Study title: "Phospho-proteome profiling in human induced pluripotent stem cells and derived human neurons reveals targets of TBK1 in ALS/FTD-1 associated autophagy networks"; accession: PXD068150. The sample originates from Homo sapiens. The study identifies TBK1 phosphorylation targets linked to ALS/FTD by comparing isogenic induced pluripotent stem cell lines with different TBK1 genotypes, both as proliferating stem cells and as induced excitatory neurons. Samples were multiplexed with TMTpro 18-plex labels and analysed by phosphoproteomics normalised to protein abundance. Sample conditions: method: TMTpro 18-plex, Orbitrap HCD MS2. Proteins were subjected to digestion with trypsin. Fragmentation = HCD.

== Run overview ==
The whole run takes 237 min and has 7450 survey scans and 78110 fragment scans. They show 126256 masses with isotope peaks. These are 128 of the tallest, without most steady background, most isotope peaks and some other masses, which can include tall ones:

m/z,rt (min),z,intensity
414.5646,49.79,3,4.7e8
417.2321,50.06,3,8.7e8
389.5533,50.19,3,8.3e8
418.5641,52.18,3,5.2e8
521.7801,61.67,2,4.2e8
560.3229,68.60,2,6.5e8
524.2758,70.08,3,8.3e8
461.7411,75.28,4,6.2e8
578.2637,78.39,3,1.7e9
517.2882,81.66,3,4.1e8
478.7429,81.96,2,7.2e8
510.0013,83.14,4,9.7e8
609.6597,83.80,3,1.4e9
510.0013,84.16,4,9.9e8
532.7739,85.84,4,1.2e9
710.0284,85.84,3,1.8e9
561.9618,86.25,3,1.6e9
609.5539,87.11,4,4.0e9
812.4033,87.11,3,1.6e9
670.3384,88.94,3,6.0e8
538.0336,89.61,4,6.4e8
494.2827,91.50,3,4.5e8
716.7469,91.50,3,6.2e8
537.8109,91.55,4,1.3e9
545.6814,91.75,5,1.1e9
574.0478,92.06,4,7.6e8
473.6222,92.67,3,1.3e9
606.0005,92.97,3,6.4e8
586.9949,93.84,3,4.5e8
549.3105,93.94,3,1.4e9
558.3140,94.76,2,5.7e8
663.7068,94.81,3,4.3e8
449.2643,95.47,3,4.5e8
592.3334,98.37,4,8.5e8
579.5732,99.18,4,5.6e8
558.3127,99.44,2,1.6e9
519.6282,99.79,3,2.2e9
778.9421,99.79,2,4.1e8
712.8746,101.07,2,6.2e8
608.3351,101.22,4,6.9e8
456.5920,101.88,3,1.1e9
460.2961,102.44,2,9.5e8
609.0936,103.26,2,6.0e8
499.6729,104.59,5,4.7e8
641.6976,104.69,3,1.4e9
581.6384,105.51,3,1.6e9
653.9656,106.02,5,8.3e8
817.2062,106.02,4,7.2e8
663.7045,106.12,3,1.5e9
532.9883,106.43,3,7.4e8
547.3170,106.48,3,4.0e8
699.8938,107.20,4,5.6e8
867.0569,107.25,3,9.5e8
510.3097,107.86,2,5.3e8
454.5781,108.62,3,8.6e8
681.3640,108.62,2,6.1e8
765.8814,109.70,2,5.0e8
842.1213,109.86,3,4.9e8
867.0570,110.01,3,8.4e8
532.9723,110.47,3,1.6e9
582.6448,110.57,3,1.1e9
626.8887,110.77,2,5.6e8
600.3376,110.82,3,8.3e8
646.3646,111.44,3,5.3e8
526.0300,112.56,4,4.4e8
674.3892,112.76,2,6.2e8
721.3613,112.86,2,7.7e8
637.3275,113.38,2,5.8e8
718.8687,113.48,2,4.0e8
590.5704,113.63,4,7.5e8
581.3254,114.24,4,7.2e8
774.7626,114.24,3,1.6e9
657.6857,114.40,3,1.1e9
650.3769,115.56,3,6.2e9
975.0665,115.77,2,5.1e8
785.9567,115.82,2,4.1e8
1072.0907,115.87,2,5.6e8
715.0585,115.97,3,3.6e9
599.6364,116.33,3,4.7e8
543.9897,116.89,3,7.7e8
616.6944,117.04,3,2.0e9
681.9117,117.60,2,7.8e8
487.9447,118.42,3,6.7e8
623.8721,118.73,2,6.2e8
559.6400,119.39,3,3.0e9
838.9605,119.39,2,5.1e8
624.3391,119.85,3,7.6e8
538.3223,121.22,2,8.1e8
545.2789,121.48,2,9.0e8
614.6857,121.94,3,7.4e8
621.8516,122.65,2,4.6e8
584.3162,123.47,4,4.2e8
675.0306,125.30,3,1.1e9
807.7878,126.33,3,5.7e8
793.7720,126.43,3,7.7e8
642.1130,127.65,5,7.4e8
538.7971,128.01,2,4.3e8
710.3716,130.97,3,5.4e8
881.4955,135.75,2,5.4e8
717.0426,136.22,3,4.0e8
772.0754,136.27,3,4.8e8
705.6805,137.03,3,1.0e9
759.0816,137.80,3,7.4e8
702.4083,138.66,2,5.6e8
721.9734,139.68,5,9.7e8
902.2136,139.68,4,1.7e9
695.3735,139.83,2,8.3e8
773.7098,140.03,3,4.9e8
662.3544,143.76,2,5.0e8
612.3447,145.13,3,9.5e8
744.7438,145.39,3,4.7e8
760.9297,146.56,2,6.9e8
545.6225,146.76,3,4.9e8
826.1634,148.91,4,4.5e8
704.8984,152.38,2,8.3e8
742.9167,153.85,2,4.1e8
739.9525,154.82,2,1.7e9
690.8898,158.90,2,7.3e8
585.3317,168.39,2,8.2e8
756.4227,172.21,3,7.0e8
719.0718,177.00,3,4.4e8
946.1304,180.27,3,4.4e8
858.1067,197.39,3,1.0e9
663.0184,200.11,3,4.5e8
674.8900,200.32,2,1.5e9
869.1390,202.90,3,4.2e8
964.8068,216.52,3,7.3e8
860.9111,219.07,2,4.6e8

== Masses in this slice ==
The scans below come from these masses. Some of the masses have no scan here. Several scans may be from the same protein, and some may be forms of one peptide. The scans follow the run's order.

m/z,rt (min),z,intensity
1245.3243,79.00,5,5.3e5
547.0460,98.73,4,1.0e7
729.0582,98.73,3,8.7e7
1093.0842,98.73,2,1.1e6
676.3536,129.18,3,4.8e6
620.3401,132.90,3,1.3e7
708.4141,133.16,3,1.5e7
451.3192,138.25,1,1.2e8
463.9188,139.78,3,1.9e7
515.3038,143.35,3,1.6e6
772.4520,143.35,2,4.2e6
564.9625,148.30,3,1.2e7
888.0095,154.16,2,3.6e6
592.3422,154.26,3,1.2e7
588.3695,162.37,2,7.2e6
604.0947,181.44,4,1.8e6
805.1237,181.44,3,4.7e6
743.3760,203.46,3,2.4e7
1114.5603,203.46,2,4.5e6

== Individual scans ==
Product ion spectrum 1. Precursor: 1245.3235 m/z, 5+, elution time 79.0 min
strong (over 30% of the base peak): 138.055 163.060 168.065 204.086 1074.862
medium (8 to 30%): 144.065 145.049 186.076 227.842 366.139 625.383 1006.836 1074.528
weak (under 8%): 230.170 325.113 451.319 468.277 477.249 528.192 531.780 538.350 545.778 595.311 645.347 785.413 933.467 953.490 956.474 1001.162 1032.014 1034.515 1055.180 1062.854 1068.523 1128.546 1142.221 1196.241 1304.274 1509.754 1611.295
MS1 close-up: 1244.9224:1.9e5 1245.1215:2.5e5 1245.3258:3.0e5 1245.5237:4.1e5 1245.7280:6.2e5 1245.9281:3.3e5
Match: (+304.21)-YPHNHHVVNNTLEGNC(+57.02)SSK(+304.21) plus an N-glycan near 3406 Da; its composition is open, taking the precursor as the M+1 isotope peak
How sure: very likely, 90%
Source protein: N-acetylglucosamine-6-sulfatase (GNS, P15586)
Ion assignments:
| m/z | ion |
|---|---|
| 204.09 | ox HexNAc |
| 138.06 | ox HexNAc fragment |
| 1074.86 | Y2+++ iso1 |
| 168.07 | ox HexNAc-2H2O |
| 366.14 | ox HexHexNAc |
| 1074.53 | Y2+++ |
| 186.08 | ox HexNAc-H2O |
| 1006.84 | Y1+++ |
| 144.07 | ox HexNAc fragment |
| 625.38 | y3 |
| 538.35 | y2 |
| 785.41 | y4 |
| 468.28 | b1 |
| 595.31 | b7++ |
| 528.19 | ox Hex2HexNAc |
| 545.78 | b6++ |
| 451.32 | y1 |
| 953.49 | b5 |
| 1611.30 | Y2++ |
| 477.25 | b5++ |
| 1128.55 | Y3+++ |
| 956.47 | y6 |

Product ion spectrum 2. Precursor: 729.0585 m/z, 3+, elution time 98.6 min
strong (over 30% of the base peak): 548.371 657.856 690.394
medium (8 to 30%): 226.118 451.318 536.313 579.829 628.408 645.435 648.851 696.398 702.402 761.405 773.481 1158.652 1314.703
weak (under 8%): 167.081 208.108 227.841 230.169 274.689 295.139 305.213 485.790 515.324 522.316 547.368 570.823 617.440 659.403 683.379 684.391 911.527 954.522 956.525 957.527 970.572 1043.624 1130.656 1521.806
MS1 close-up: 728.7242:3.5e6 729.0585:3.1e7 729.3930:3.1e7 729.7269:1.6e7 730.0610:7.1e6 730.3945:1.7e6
Match: (+304.21)-RALPNNTSSS(+79.97)PQPK(+304.21)
How sure: very likely, 90%
Other possibilities: (+304.21)-RALPNNTSS(+79.97)SPQPK(+304.21) - long shot, 5%
Positional isomers that this scan does not fully resolve.
Source protein: Cellular tumor antigen p53 (TP53, P04637)
Ion assignments, taking the likeliest candidate:
| m/z | ion |
|---|---|
| 548.37 | y2 |
| 657.86 | b10-H3PO4++ |
| 773.48 | y4 |
| 696.40 | p-H3PO4+++ |
| 1314.70 | b10-H3PO4 |
| 628.41 | b3-NH3 |
| 451.32 | y1 |
| 226.12 | int. PQ |
| 579.83 | b8++ |
| 645.44 | b3 |
| 1158.65 | b8 |
| 536.31 | b7++ |
| 1130.66 | a8 |
| 515.32 | b2-NH3 |
| 485.79 | b6++ |
| 617.44 | a3 |
| 659.40 | y3-NH3 |
| 274.69 | y2++ |
| 305.21 | cleaved tag |
| 570.82 | b8-H2O++ |
| 970.57 | b6 |

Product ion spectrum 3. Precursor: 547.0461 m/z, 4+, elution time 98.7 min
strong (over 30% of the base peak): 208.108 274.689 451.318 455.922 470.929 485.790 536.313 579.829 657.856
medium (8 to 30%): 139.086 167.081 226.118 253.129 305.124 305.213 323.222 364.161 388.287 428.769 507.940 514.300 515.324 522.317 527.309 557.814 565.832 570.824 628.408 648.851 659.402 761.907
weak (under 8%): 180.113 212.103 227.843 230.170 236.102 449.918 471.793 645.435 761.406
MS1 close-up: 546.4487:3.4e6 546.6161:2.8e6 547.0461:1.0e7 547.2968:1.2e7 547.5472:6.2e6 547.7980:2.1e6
The same neutral mass as scan 2, at another charge and at about the same time. Shared peaks include that scan's b3, b6++, b7++, b8++, y1 and y2++.
Match: (+304.21)-RALPNNTSSS(+79.97)PQPK(+304.21)
How sure: likely, 65%
Other possibilities: (+304.21)-RALPNNTS(+79.97)SSPQPK(+304.21) - long shot, 15%; (+304.21)-RALPNNTSS(+79.97)SPQPK(+304.21) - long shot, 10%
Positional isomers that this scan does not fully resolve.
Source protein: Cellular tumor antigen p53 (TP53, P04637)
Ion assignments, taking the likeliest candidate:
| m/z | ion |
|---|---|
| 579.83 | b8++ |
| 451.32 | y1 |
| 657.86 | b10-H3PO4++ |
| 274.69 | y2++ |
| 536.31 | b7++ |
| 485.79 | b6++ |
| 659.40 | y3-NH3 |
| 428.77 | b5++ |
| 570.82 | b8-H2O++ |
| 226.12 | int. PQ |
| 628.41 | b3-NH3 |
| 323.22 | b3++ |
| 527.31 | b7-H2O++ |
| 305.21 | cleaved tag |
| 515.32 | b2-NH3 |
| 645.44 | b3 |
| 212.10 | int. PN |

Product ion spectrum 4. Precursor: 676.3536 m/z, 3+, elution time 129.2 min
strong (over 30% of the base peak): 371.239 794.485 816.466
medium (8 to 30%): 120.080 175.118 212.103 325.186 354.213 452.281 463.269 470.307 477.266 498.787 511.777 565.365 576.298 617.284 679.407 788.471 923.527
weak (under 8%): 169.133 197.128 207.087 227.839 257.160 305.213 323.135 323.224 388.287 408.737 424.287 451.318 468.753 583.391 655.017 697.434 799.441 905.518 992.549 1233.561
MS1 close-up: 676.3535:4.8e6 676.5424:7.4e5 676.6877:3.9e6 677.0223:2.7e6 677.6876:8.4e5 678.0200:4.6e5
Match: (+304.21)-FINHHC(+47.98)EPNLVPVR
How sure: very likely, 90%
Source protein: Histone-lysine N-methyltransferase EHMT1 (EHMT1, Q9H9B1)
Ion assignments:
| m/z | ion |
|---|---|
| 794.49 | y7 |
| 371.24 | y3 |
| 816.47 | b4 |
| 175.12 | y1 |
| 679.41 | b3 |
| 477.27 | b5++ |
| 923.53 | y8 |
| 120.08 | F immonium |
| 212.10 | int. PN |
| 354.21 | y3-NH3 |
| 452.28 | b1 |
| 325.19 | int. PNL |
| 788.47 | a4 |
| 565.37 | b2 |
| 470.31 | y4 |
| 617.28 | b7++ |
| 305.21 | cleaved tag |
| 169.13 | int. VP-CO |
| 197.13 | int. VP |
| 799.44 | b4-NH3 |
| 1233.56 | b7 |
| 424.29 | a1 |
| 408.74 | b4++ |
| 697.43 | y6 |
| 583.39 | y5 |
| 905.52 | y8-H2O |
| 257.16 | y2-NH3 |
| 468.75 | b5-NH3++ |

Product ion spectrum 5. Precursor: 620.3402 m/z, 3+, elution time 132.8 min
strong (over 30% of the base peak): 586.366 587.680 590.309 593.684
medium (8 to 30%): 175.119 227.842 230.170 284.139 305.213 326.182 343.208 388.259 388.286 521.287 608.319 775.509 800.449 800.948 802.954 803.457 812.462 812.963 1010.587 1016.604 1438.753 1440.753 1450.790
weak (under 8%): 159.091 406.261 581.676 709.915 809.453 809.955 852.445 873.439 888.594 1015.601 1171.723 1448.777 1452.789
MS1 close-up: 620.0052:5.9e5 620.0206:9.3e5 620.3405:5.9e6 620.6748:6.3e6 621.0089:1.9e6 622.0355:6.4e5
Match: (+304.21)-TDS(+79.97)PWIK(+304.21)PAR
How sure: near certain, 99%
Source protein: Histone-lysine N-methyltransferase EHMT1 (EHMT1, Q9H9B1)
Ion assignments:
| m/z | ion |
|---|---|
| 587.68 | p-H3PO4+++ |
| 586.37 | y7++ |
| 590.31 | b3-H3PO4 |
| 175.12 | y1 |
| 343.21 | y3 |
| 521.29 | b2 |
| 305.21 | cleaved tag |
| 388.26 | y4++ |
| 326.18 | y3-NH3 |
| 775.51 | y4 |
| 284.14 | int. PW |
| 1171.72 | y7 |
| 873.44 | b5-H3PO4 |
| 406.26 | b1 |
| 709.92 | b7-H3PO4++ |
| 888.59 | y5 |
| 159.09 | W immonium |

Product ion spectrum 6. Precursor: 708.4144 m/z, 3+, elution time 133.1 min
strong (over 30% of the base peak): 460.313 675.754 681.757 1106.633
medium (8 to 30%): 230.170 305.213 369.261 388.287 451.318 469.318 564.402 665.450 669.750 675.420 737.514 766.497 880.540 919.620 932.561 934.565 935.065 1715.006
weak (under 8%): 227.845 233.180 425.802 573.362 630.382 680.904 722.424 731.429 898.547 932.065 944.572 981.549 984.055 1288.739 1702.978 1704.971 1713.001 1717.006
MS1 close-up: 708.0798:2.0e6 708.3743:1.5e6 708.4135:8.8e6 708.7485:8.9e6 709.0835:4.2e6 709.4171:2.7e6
Match: (+304.21)-K(+304.21)LS(+79.97)PENTTLK(+304.21)
How sure: near certain, 99%
Source protein: DNA excision repair protein ERCC-6-like 2 (ERCC6L2, Q5T890)
Ion assignments:
| m/z | ion |
|---|---|
| 675.75 | p-H3PO4+++ |
| 460.31 | b3-H3PO4++ |
| 1106.63 | y7 |
| 451.32 | y1 |
| 564.40 | y2 |
| 665.45 | y3 |
| 305.21 | cleaved tag |
| 880.54 | y5 |
| 766.50 | y4 |
| 369.26 | b1++ |
| 919.62 | b3-H3PO4 |
| 737.51 | b1 |
| 630.38 | b6-H3PO4++ |
| 1288.74 | y9-H3PO4 |
| 680.90 | b7-H3PO4++ |
| 731.43 | b8-H3PO4++ |
| 573.36 | b5-H3PO4++ |
| 425.80 | b2++ |

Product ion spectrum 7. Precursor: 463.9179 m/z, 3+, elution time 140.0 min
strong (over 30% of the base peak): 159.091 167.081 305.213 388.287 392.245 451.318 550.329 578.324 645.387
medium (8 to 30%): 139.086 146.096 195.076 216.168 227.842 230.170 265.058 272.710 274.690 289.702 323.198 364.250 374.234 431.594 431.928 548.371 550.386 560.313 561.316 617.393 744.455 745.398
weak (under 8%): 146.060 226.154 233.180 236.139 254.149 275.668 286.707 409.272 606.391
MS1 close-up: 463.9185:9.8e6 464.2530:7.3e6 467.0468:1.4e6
Match: unidentified

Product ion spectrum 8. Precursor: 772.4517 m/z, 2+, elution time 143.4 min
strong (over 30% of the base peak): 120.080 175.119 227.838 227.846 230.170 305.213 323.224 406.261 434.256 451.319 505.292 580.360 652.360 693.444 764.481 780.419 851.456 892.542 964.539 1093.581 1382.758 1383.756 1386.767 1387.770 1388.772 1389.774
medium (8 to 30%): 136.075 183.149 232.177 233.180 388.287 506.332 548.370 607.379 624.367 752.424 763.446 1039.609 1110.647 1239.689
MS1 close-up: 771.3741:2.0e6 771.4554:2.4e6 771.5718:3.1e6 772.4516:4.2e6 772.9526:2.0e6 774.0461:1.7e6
Match: (+304.21)-EAFQALEK(+304.21)
How sure: near certain, 99%
Source protein: Twinfilin-1 (TWF1, Q12792)
Ion assignments:
| m/z | ion |
|---|---|
| 451.32 | y1 |
| 780.42 | b4 |
| 851.46 | b5 |
| 434.26 | b1 |
| 505.29 | b2 |
| 652.36 | b3 |
| 305.21 | cleaved tag |
| 406.26 | a1 |
| 120.08 | F immonium |
| 964.54 | b6 |
| 580.36 | y2 |
| 693.44 | y3 |
| 764.48 | y4 |
| 1093.58 | b7 |
| 892.54 | y5 |
| 1110.65 | y7 |
| 1039.61 | y6 |
| 624.37 | a3 |
| 763.45 | p-H2O++ |
| 752.42 | a4 |

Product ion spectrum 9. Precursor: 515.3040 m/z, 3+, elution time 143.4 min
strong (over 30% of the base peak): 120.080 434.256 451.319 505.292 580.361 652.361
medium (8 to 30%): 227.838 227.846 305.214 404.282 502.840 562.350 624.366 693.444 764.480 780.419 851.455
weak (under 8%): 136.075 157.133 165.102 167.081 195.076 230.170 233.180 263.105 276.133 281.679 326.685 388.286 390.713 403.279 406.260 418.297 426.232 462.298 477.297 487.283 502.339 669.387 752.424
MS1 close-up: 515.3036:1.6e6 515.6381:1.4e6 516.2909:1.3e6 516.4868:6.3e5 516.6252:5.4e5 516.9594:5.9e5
The same neutral mass as scan 8, at another charge and at about the same time. Recurring here: that scan's b2, b3, b4, b5, y1, y2, y3 and y4.
Match: (+304.21)-EAFQALEK(+304.21)
How sure: near certain, 99%
Source protein: Twinfilin-1 (TWF1, Q12792)
Ion assignments:
| m/z | ion |
|---|---|
| 120.08 | F immonium |
| 505.29 | b2 |
| 652.36 | b3 |
| 451.32 | y1 |
| 580.36 | y2 |
| 434.26 | b1 |
| 780.42 | b4 |
| 305.21 | cleaved tag |
| 851.46 | b5 |
| 693.44 | y3 |
| 624.37 | a3 |
| 764.48 | y4 |
| 562.35 | y2-H2O |
| 477.30 | a2 |
| 406.26 | a1 |
| 276.13 | int. FQ |
| 281.68 | y2-H2O++ |
| 487.28 | b2-H2O |
| 752.42 | a4 |

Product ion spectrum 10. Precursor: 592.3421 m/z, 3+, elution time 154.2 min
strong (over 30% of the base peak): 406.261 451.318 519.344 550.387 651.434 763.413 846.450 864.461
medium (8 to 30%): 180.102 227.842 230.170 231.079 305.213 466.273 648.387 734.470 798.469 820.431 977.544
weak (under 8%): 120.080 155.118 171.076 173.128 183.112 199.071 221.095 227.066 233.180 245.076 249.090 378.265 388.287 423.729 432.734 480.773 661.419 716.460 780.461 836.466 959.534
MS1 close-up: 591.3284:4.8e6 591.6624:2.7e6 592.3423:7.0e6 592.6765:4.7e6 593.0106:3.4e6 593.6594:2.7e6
Match: (+304.21)-TIEDTLM(+15.99)TVK(+304.21)
How sure: near certain, 99%
Source protein: Arfaptin-1 (ARFIP1, P53367)
Ion assignments:
| m/z | ion |
|---|---|
| 451.32 | y1 |
| 763.41 | b4 |
| 864.46 | b5 |
| 550.39 | y2 |
| 846.45 | b5-H2O |
| 651.43 | y3 |
| 519.34 | b2 |
| 406.26 | b1 |
| 648.39 | b3 |
| 734.47 | y4-CH4SO |
| 977.54 | b6 |
| 231.08 | int. M(+15.99)T-H2O |
| 305.21 | cleaved tag |
| 798.47 | y4 |
| 249.09 | int. M(+15.99)T |
| 959.53 | b6-H2O |
| 836.47 | a5 |
| 227.07 | int. ED-H2O |
| 245.08 | int. ED |
| 221.10 | int. M(+15.99)T-CO |
| 780.46 | y4-H2O |
| 378.27 | a1 |

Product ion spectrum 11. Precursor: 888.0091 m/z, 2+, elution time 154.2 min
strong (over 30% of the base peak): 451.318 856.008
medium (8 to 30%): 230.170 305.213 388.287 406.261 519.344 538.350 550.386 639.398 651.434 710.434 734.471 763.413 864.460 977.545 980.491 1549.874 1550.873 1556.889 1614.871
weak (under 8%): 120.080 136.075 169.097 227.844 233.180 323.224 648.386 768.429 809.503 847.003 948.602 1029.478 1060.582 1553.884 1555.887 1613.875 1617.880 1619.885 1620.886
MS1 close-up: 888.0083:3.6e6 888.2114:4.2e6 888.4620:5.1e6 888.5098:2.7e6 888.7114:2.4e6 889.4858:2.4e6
Same neutral mass as scan 10, in a different charge state and at about the same time. Recurring here: scan 10's b2, b3, b4, b5, b6, y1, y2 and y3.
Match: (+304.21)-TIEDTLM(+15.99)TVK(+304.21)
How sure: near certain, 99%
Source protein: Arfaptin-1 (ARFIP1, P53367)
Ion assignments:
| m/z | ion |
|---|---|
| 856.01 | p-CH4SO++ |
| 451.32 | y1 |
| 763.41 | b4 |
| 305.21 | cleaved tag |
| 406.26 | b1 |
| 977.55 | b6 |
| 550.39 | y2 |
| 864.46 | b5 |
| 734.47 | y4-CH4SO |
| 651.43 | y3 |
| 519.34 | b2 |
| 648.39 | b3 |
| 1060.58 | b7-CH4SO |
| 948.60 | y6-CH4SO |

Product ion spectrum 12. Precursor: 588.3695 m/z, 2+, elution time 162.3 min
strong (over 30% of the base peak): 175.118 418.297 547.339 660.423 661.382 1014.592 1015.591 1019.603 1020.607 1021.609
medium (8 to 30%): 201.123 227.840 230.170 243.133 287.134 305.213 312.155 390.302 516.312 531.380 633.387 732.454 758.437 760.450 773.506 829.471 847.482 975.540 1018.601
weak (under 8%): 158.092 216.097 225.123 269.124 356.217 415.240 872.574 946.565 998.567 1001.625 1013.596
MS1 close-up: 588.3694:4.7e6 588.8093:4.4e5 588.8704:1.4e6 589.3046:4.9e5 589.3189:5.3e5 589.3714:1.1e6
Match: (+304.21)-LLEIVER
How sure: near certain, 99%
Source protein: Twinfilin-1 (TWF1, Q12792)
Ion assignments:
| m/z | ion |
|---|---|
| 175.12 | y1 |
| 418.30 | b1 |
| 660.42 | b3 |
| 773.51 | b4 |
| 516.31 | y4 |
| 305.21 | cleaved tag |
| 531.38 | b2 |
| 390.30 | a1 |
| 287.13 | y2-NH3 |
| 758.44 | y6 |
| 872.57 | b5 |
| 158.09 | y1-NH3 |
| 1001.63 | b6 |
| 356.22 | int. LEI |

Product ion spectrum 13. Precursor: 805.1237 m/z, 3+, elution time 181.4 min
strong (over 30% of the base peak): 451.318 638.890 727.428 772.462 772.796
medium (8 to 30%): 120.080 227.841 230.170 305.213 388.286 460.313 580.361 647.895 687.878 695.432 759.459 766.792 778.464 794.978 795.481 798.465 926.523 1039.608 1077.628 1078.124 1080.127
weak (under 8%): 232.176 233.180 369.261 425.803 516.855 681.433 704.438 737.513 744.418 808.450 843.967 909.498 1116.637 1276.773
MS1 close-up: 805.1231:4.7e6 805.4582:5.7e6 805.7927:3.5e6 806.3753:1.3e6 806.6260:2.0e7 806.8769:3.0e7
Match: (+304.21)-K(+304.21)IS(+79.97)LEDIQAFEK(+304.21)
How sure: near certain, 99%
Source protein: DnaJ homolog subfamily C member 9 (DNAJC9, Q8WXX5)
Ion assignments:
| m/z | ion |
|---|---|
| 772.80 | p-H3PO4+++ iso1 |
| 772.46 | p-H3PO4+++ |
| 638.89 | b6-H3PO4++ |
| 451.32 | y1 |
| 727.43 | y3 |
| 798.47 | y4 |
| 580.36 | y2 |
| 759.46 | b8-H3PO4++ |
| 305.21 | cleaved tag |
| 695.43 | b7-H3PO4++ |
| 120.08 | F immonium |
| 926.52 | y5 |
| 687.88 | b6++ |
| 795.48 | b9-H3PO4++ iso1 |
| 1039.61 | y6 |
| 794.98 | b9-H3PO4++ |
| 460.31 | b3-H3PO4++ |
| 737.51 | b1 |
| 369.26 | b1++ |
| 516.86 | b4-H3PO4++ |
| 1276.77 | b6-H3PO4 |
| 425.80 | b2++ |
| 808.45 | b8++ |
| 843.97 | b9++ |
| 909.50 | y5-NH3 |
| 744.42 | b7++ |

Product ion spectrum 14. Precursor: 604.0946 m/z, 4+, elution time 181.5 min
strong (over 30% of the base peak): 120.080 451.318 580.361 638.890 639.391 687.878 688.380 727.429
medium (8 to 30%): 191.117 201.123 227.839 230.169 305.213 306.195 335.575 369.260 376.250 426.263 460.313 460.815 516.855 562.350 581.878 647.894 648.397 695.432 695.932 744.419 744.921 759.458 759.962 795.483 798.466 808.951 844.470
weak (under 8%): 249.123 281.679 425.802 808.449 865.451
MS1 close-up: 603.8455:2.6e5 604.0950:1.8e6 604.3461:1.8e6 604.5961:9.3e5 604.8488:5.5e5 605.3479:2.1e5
The same neutral mass as scan 13, in a different charge state and at about the same time. Recurring here: that scan's b2++, b6++, b7++, b8++, y1, y2, y3 and y4.
Match: (+304.21)-K(+304.21)IS(+79.97)LEDIQAFEK(+304.21)
How sure: near certain, 99%
Source protein: DnaJ homolog subfamily C member 9 (DNAJC9, Q8WXX5)
Ion assignments:
| m/z | ion |
|---|---|
| 120.08 | F immonium |
| 639.39 | b6-H3PO4++ iso1 |
| 638.89 | b6-H3PO4++ |
| 451.32 | y1 |
| 688.38 | b6++ iso1 |
| 580.36 | y2 |
| 687.88 | b6++ |
| 727.43 | y3 |
| 695.93 | b7-H3PO4++ iso1 |
| 798.47 | y4 |
| 516.86 | b4-H3PO4++ |
| 695.43 | b7-H3PO4++ |
| 562.35 | y2-H2O |
| 808.95 | b8++ iso1 |
| 305.21 | cleaved tag |
| 369.26 | b1++ |
| 460.82 | b3-H3PO4++ iso1 |
| 460.31 | b3-H3PO4++ |
| 759.46 | b8-H3PO4++ |
| 744.42 | b7++ |
| 808.45 | b8++ |
| 425.80 | b2++ |
| 281.68 | y2-H2O++ |

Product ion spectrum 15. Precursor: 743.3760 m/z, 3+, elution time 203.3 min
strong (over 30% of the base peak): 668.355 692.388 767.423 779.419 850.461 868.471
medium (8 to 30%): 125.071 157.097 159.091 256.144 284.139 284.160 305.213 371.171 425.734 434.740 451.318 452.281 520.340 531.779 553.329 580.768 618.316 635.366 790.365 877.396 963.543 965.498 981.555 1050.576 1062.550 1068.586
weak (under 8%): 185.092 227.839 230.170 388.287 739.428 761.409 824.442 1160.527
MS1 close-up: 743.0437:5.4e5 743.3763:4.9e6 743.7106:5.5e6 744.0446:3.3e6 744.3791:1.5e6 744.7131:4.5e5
Match: (+304.21)-FTDVTLSPWSGDS(+79.97)K(+304.21)
How sure: near certain, 99%
Source protein: Protein Aster-A (GRAMD1A, Q96CP6)
Ion assignments:
| m/z | ion |
|---|---|
| 668.36 | b3 |
| 868.47 | b5 |
| 779.42 | y5-H3PO4 |
| 767.42 | b4 |
| 850.46 | b5-H2O |
| 692.39 | y4-H3PO4 |
| 159.09 | W immonium |
| 256.14 | int. PW-CO |
| 1068.59 | b7 |
| 284.14 | int. PW |
| 1050.58 | b7-H2O |
| 452.28 | b1 |
| 1062.55 | y7-H3PO4 |
| 451.32 | y1 |
| 877.40 | y5 |
| 580.77 | y7++ |
| 520.34 | y2-H3PO4 |
| 531.78 | y7-H3PO4++ |
| 981.56 | b6 |
| 635.37 | y3-H3PO4 |
| 371.17 | int. SPW |
| 305.21 | cleaved tag |
| 790.37 | y4 |
| 553.33 | b2 |
| 965.50 | y6-H3PO4 |
| 963.54 | b6-H2O |
| 618.32 | y2 |
| 157.10 | int. SP-CO |
| 185.09 | int. SP |
| 739.43 | a4 |
| 1160.53 | y7 |

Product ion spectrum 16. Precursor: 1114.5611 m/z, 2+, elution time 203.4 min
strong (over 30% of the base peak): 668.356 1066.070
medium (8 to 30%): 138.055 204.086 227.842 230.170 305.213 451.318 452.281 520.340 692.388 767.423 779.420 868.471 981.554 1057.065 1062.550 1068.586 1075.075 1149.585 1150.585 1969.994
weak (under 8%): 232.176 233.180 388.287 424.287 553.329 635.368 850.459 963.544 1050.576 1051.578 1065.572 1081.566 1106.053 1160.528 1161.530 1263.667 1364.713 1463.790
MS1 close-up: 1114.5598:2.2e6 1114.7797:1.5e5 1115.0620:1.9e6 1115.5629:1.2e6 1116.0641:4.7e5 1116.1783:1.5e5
Same neutral mass as scan 15, in a different charge state and at about the same time. Recurring here: that scan's b2, b3, b4, b5, b6, b7, y1 and y7.
Match: (+304.21)-FTDVTLSPWSGDS(+79.97)K(+304.21)
How sure: near certain, 99%
Source protein: Protein Aster-A (GRAMD1A, Q96CP6)
Ion assignments:
| m/z | ion |
|---|---|
| 668.36 | b3 |
| 1062.55 | y7-H3PO4 |
| 868.47 | b5 |
| 1068.59 | b7 |
| 767.42 | b4 |
| 452.28 | b1 |
| 981.55 | b6 |
| 305.21 | cleaved tag |
| 451.32 | y1 |
| 779.42 | y5-H3PO4 |
| 692.39 | y4-H3PO4 |
| 520.34 | y2-H3PO4 |
| 1150.59 | y8-H3PO4 iso1 |
| 1149.59 | y8-H3PO4 |
| 1051.58 | b7-H2O iso1 |
| 1050.58 | b7-H2O |
| 1106.05 | p-NH3++ |
| 1161.53 | y7 iso1 |
| 424.29 | a1 |
| 963.54 | b6-H2O |
| 553.33 | b2 |
| 850.46 | b5-H2O |
| 1160.53 | y7 |
| 1065.57 | p-H3PO4++ |
| 635.37 | y3-H3PO4 |

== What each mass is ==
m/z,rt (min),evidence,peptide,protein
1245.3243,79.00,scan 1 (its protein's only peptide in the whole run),"(+304.21)-YPHNHHVVNNTLEGNC(+57.02)SSK(+304.21) plus an N-glycan near 3406 Da; its composition is open, taking the precursor as the M+1 isotope peak",GNS (rests on one peptide)
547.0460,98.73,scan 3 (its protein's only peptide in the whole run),(+304.21)-RALPNNTSSS(+79.97)PQPK(+304.21) (site uncertain),TP53 (rests on one peptide)
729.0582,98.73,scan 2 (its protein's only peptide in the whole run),(+304.21)-RALPNNTSSS(+79.97)PQPK(+304.21) (site uncertain),TP53 (rests on one peptide)
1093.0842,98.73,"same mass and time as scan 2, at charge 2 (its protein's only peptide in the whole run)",(+304.21)-RALPNNTSSS(+79.97)PQPK(+304.21) (site uncertain),TP53 (rests on one peptide)
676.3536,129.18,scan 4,(+304.21)-FINHHC(+47.98)EPNLVPVR,EHMT1
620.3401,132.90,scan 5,(+304.21)-TDS(+79.97)PWIK(+304.21)PAR,EHMT1
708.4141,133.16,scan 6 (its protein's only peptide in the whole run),(+304.21)-K(+304.21)LS(+79.97)PENTTLK(+304.21),ERCC6L2 (rests on one peptide)
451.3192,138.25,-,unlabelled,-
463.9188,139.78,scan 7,unlabelled,-
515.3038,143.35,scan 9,(+304.21)-EAFQALEK(+304.21),TWF1
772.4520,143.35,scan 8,(+304.21)-EAFQALEK(+304.21),TWF1
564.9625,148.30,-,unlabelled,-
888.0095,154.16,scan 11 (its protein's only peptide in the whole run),(+304.21)-TIEDTLM(+15.99)TVK(+304.21),ARFIP1 (rests on one peptide)
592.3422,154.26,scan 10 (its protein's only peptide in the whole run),(+304.21)-TIEDTLM(+15.99)TVK(+304.21),ARFIP1 (rests on one peptide)
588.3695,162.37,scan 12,(+304.21)-LLEIVER,TWF1
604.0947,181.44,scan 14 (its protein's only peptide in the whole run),(+304.21)-K(+304.21)IS(+79.97)LEDIQAFEK(+304.21),DNAJC9 (rests on one peptide)
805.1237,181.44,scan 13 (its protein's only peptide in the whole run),(+304.21)-K(+304.21)IS(+79.97)LEDIQAFEK(+304.21),DNAJC9 (rests on one peptide)
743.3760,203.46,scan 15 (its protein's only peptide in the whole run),(+304.21)-FTDVTLSPWSGDS(+79.97)K(+304.21),GRAMD1A (rests on one peptide)
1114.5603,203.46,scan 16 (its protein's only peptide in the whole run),(+304.21)-FTDVTLSPWSGDS(+79.97)K(+304.21),GRAMD1A (rests on one peptide)

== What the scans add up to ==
- Scans 4 and 5: 2 peptides of Histone-lysine N-methyltransferase EHMT1 (EHMT1, Q9H9B1). These scans cover residues 433-442 and 1198-1211 of its 1298 residues.
- Scans 8, 9 and 12: 2 peptides of Twinfilin-1 (TWF1, Q12792). These scans cover residues 185-192 and 279-285 of its 350 residues.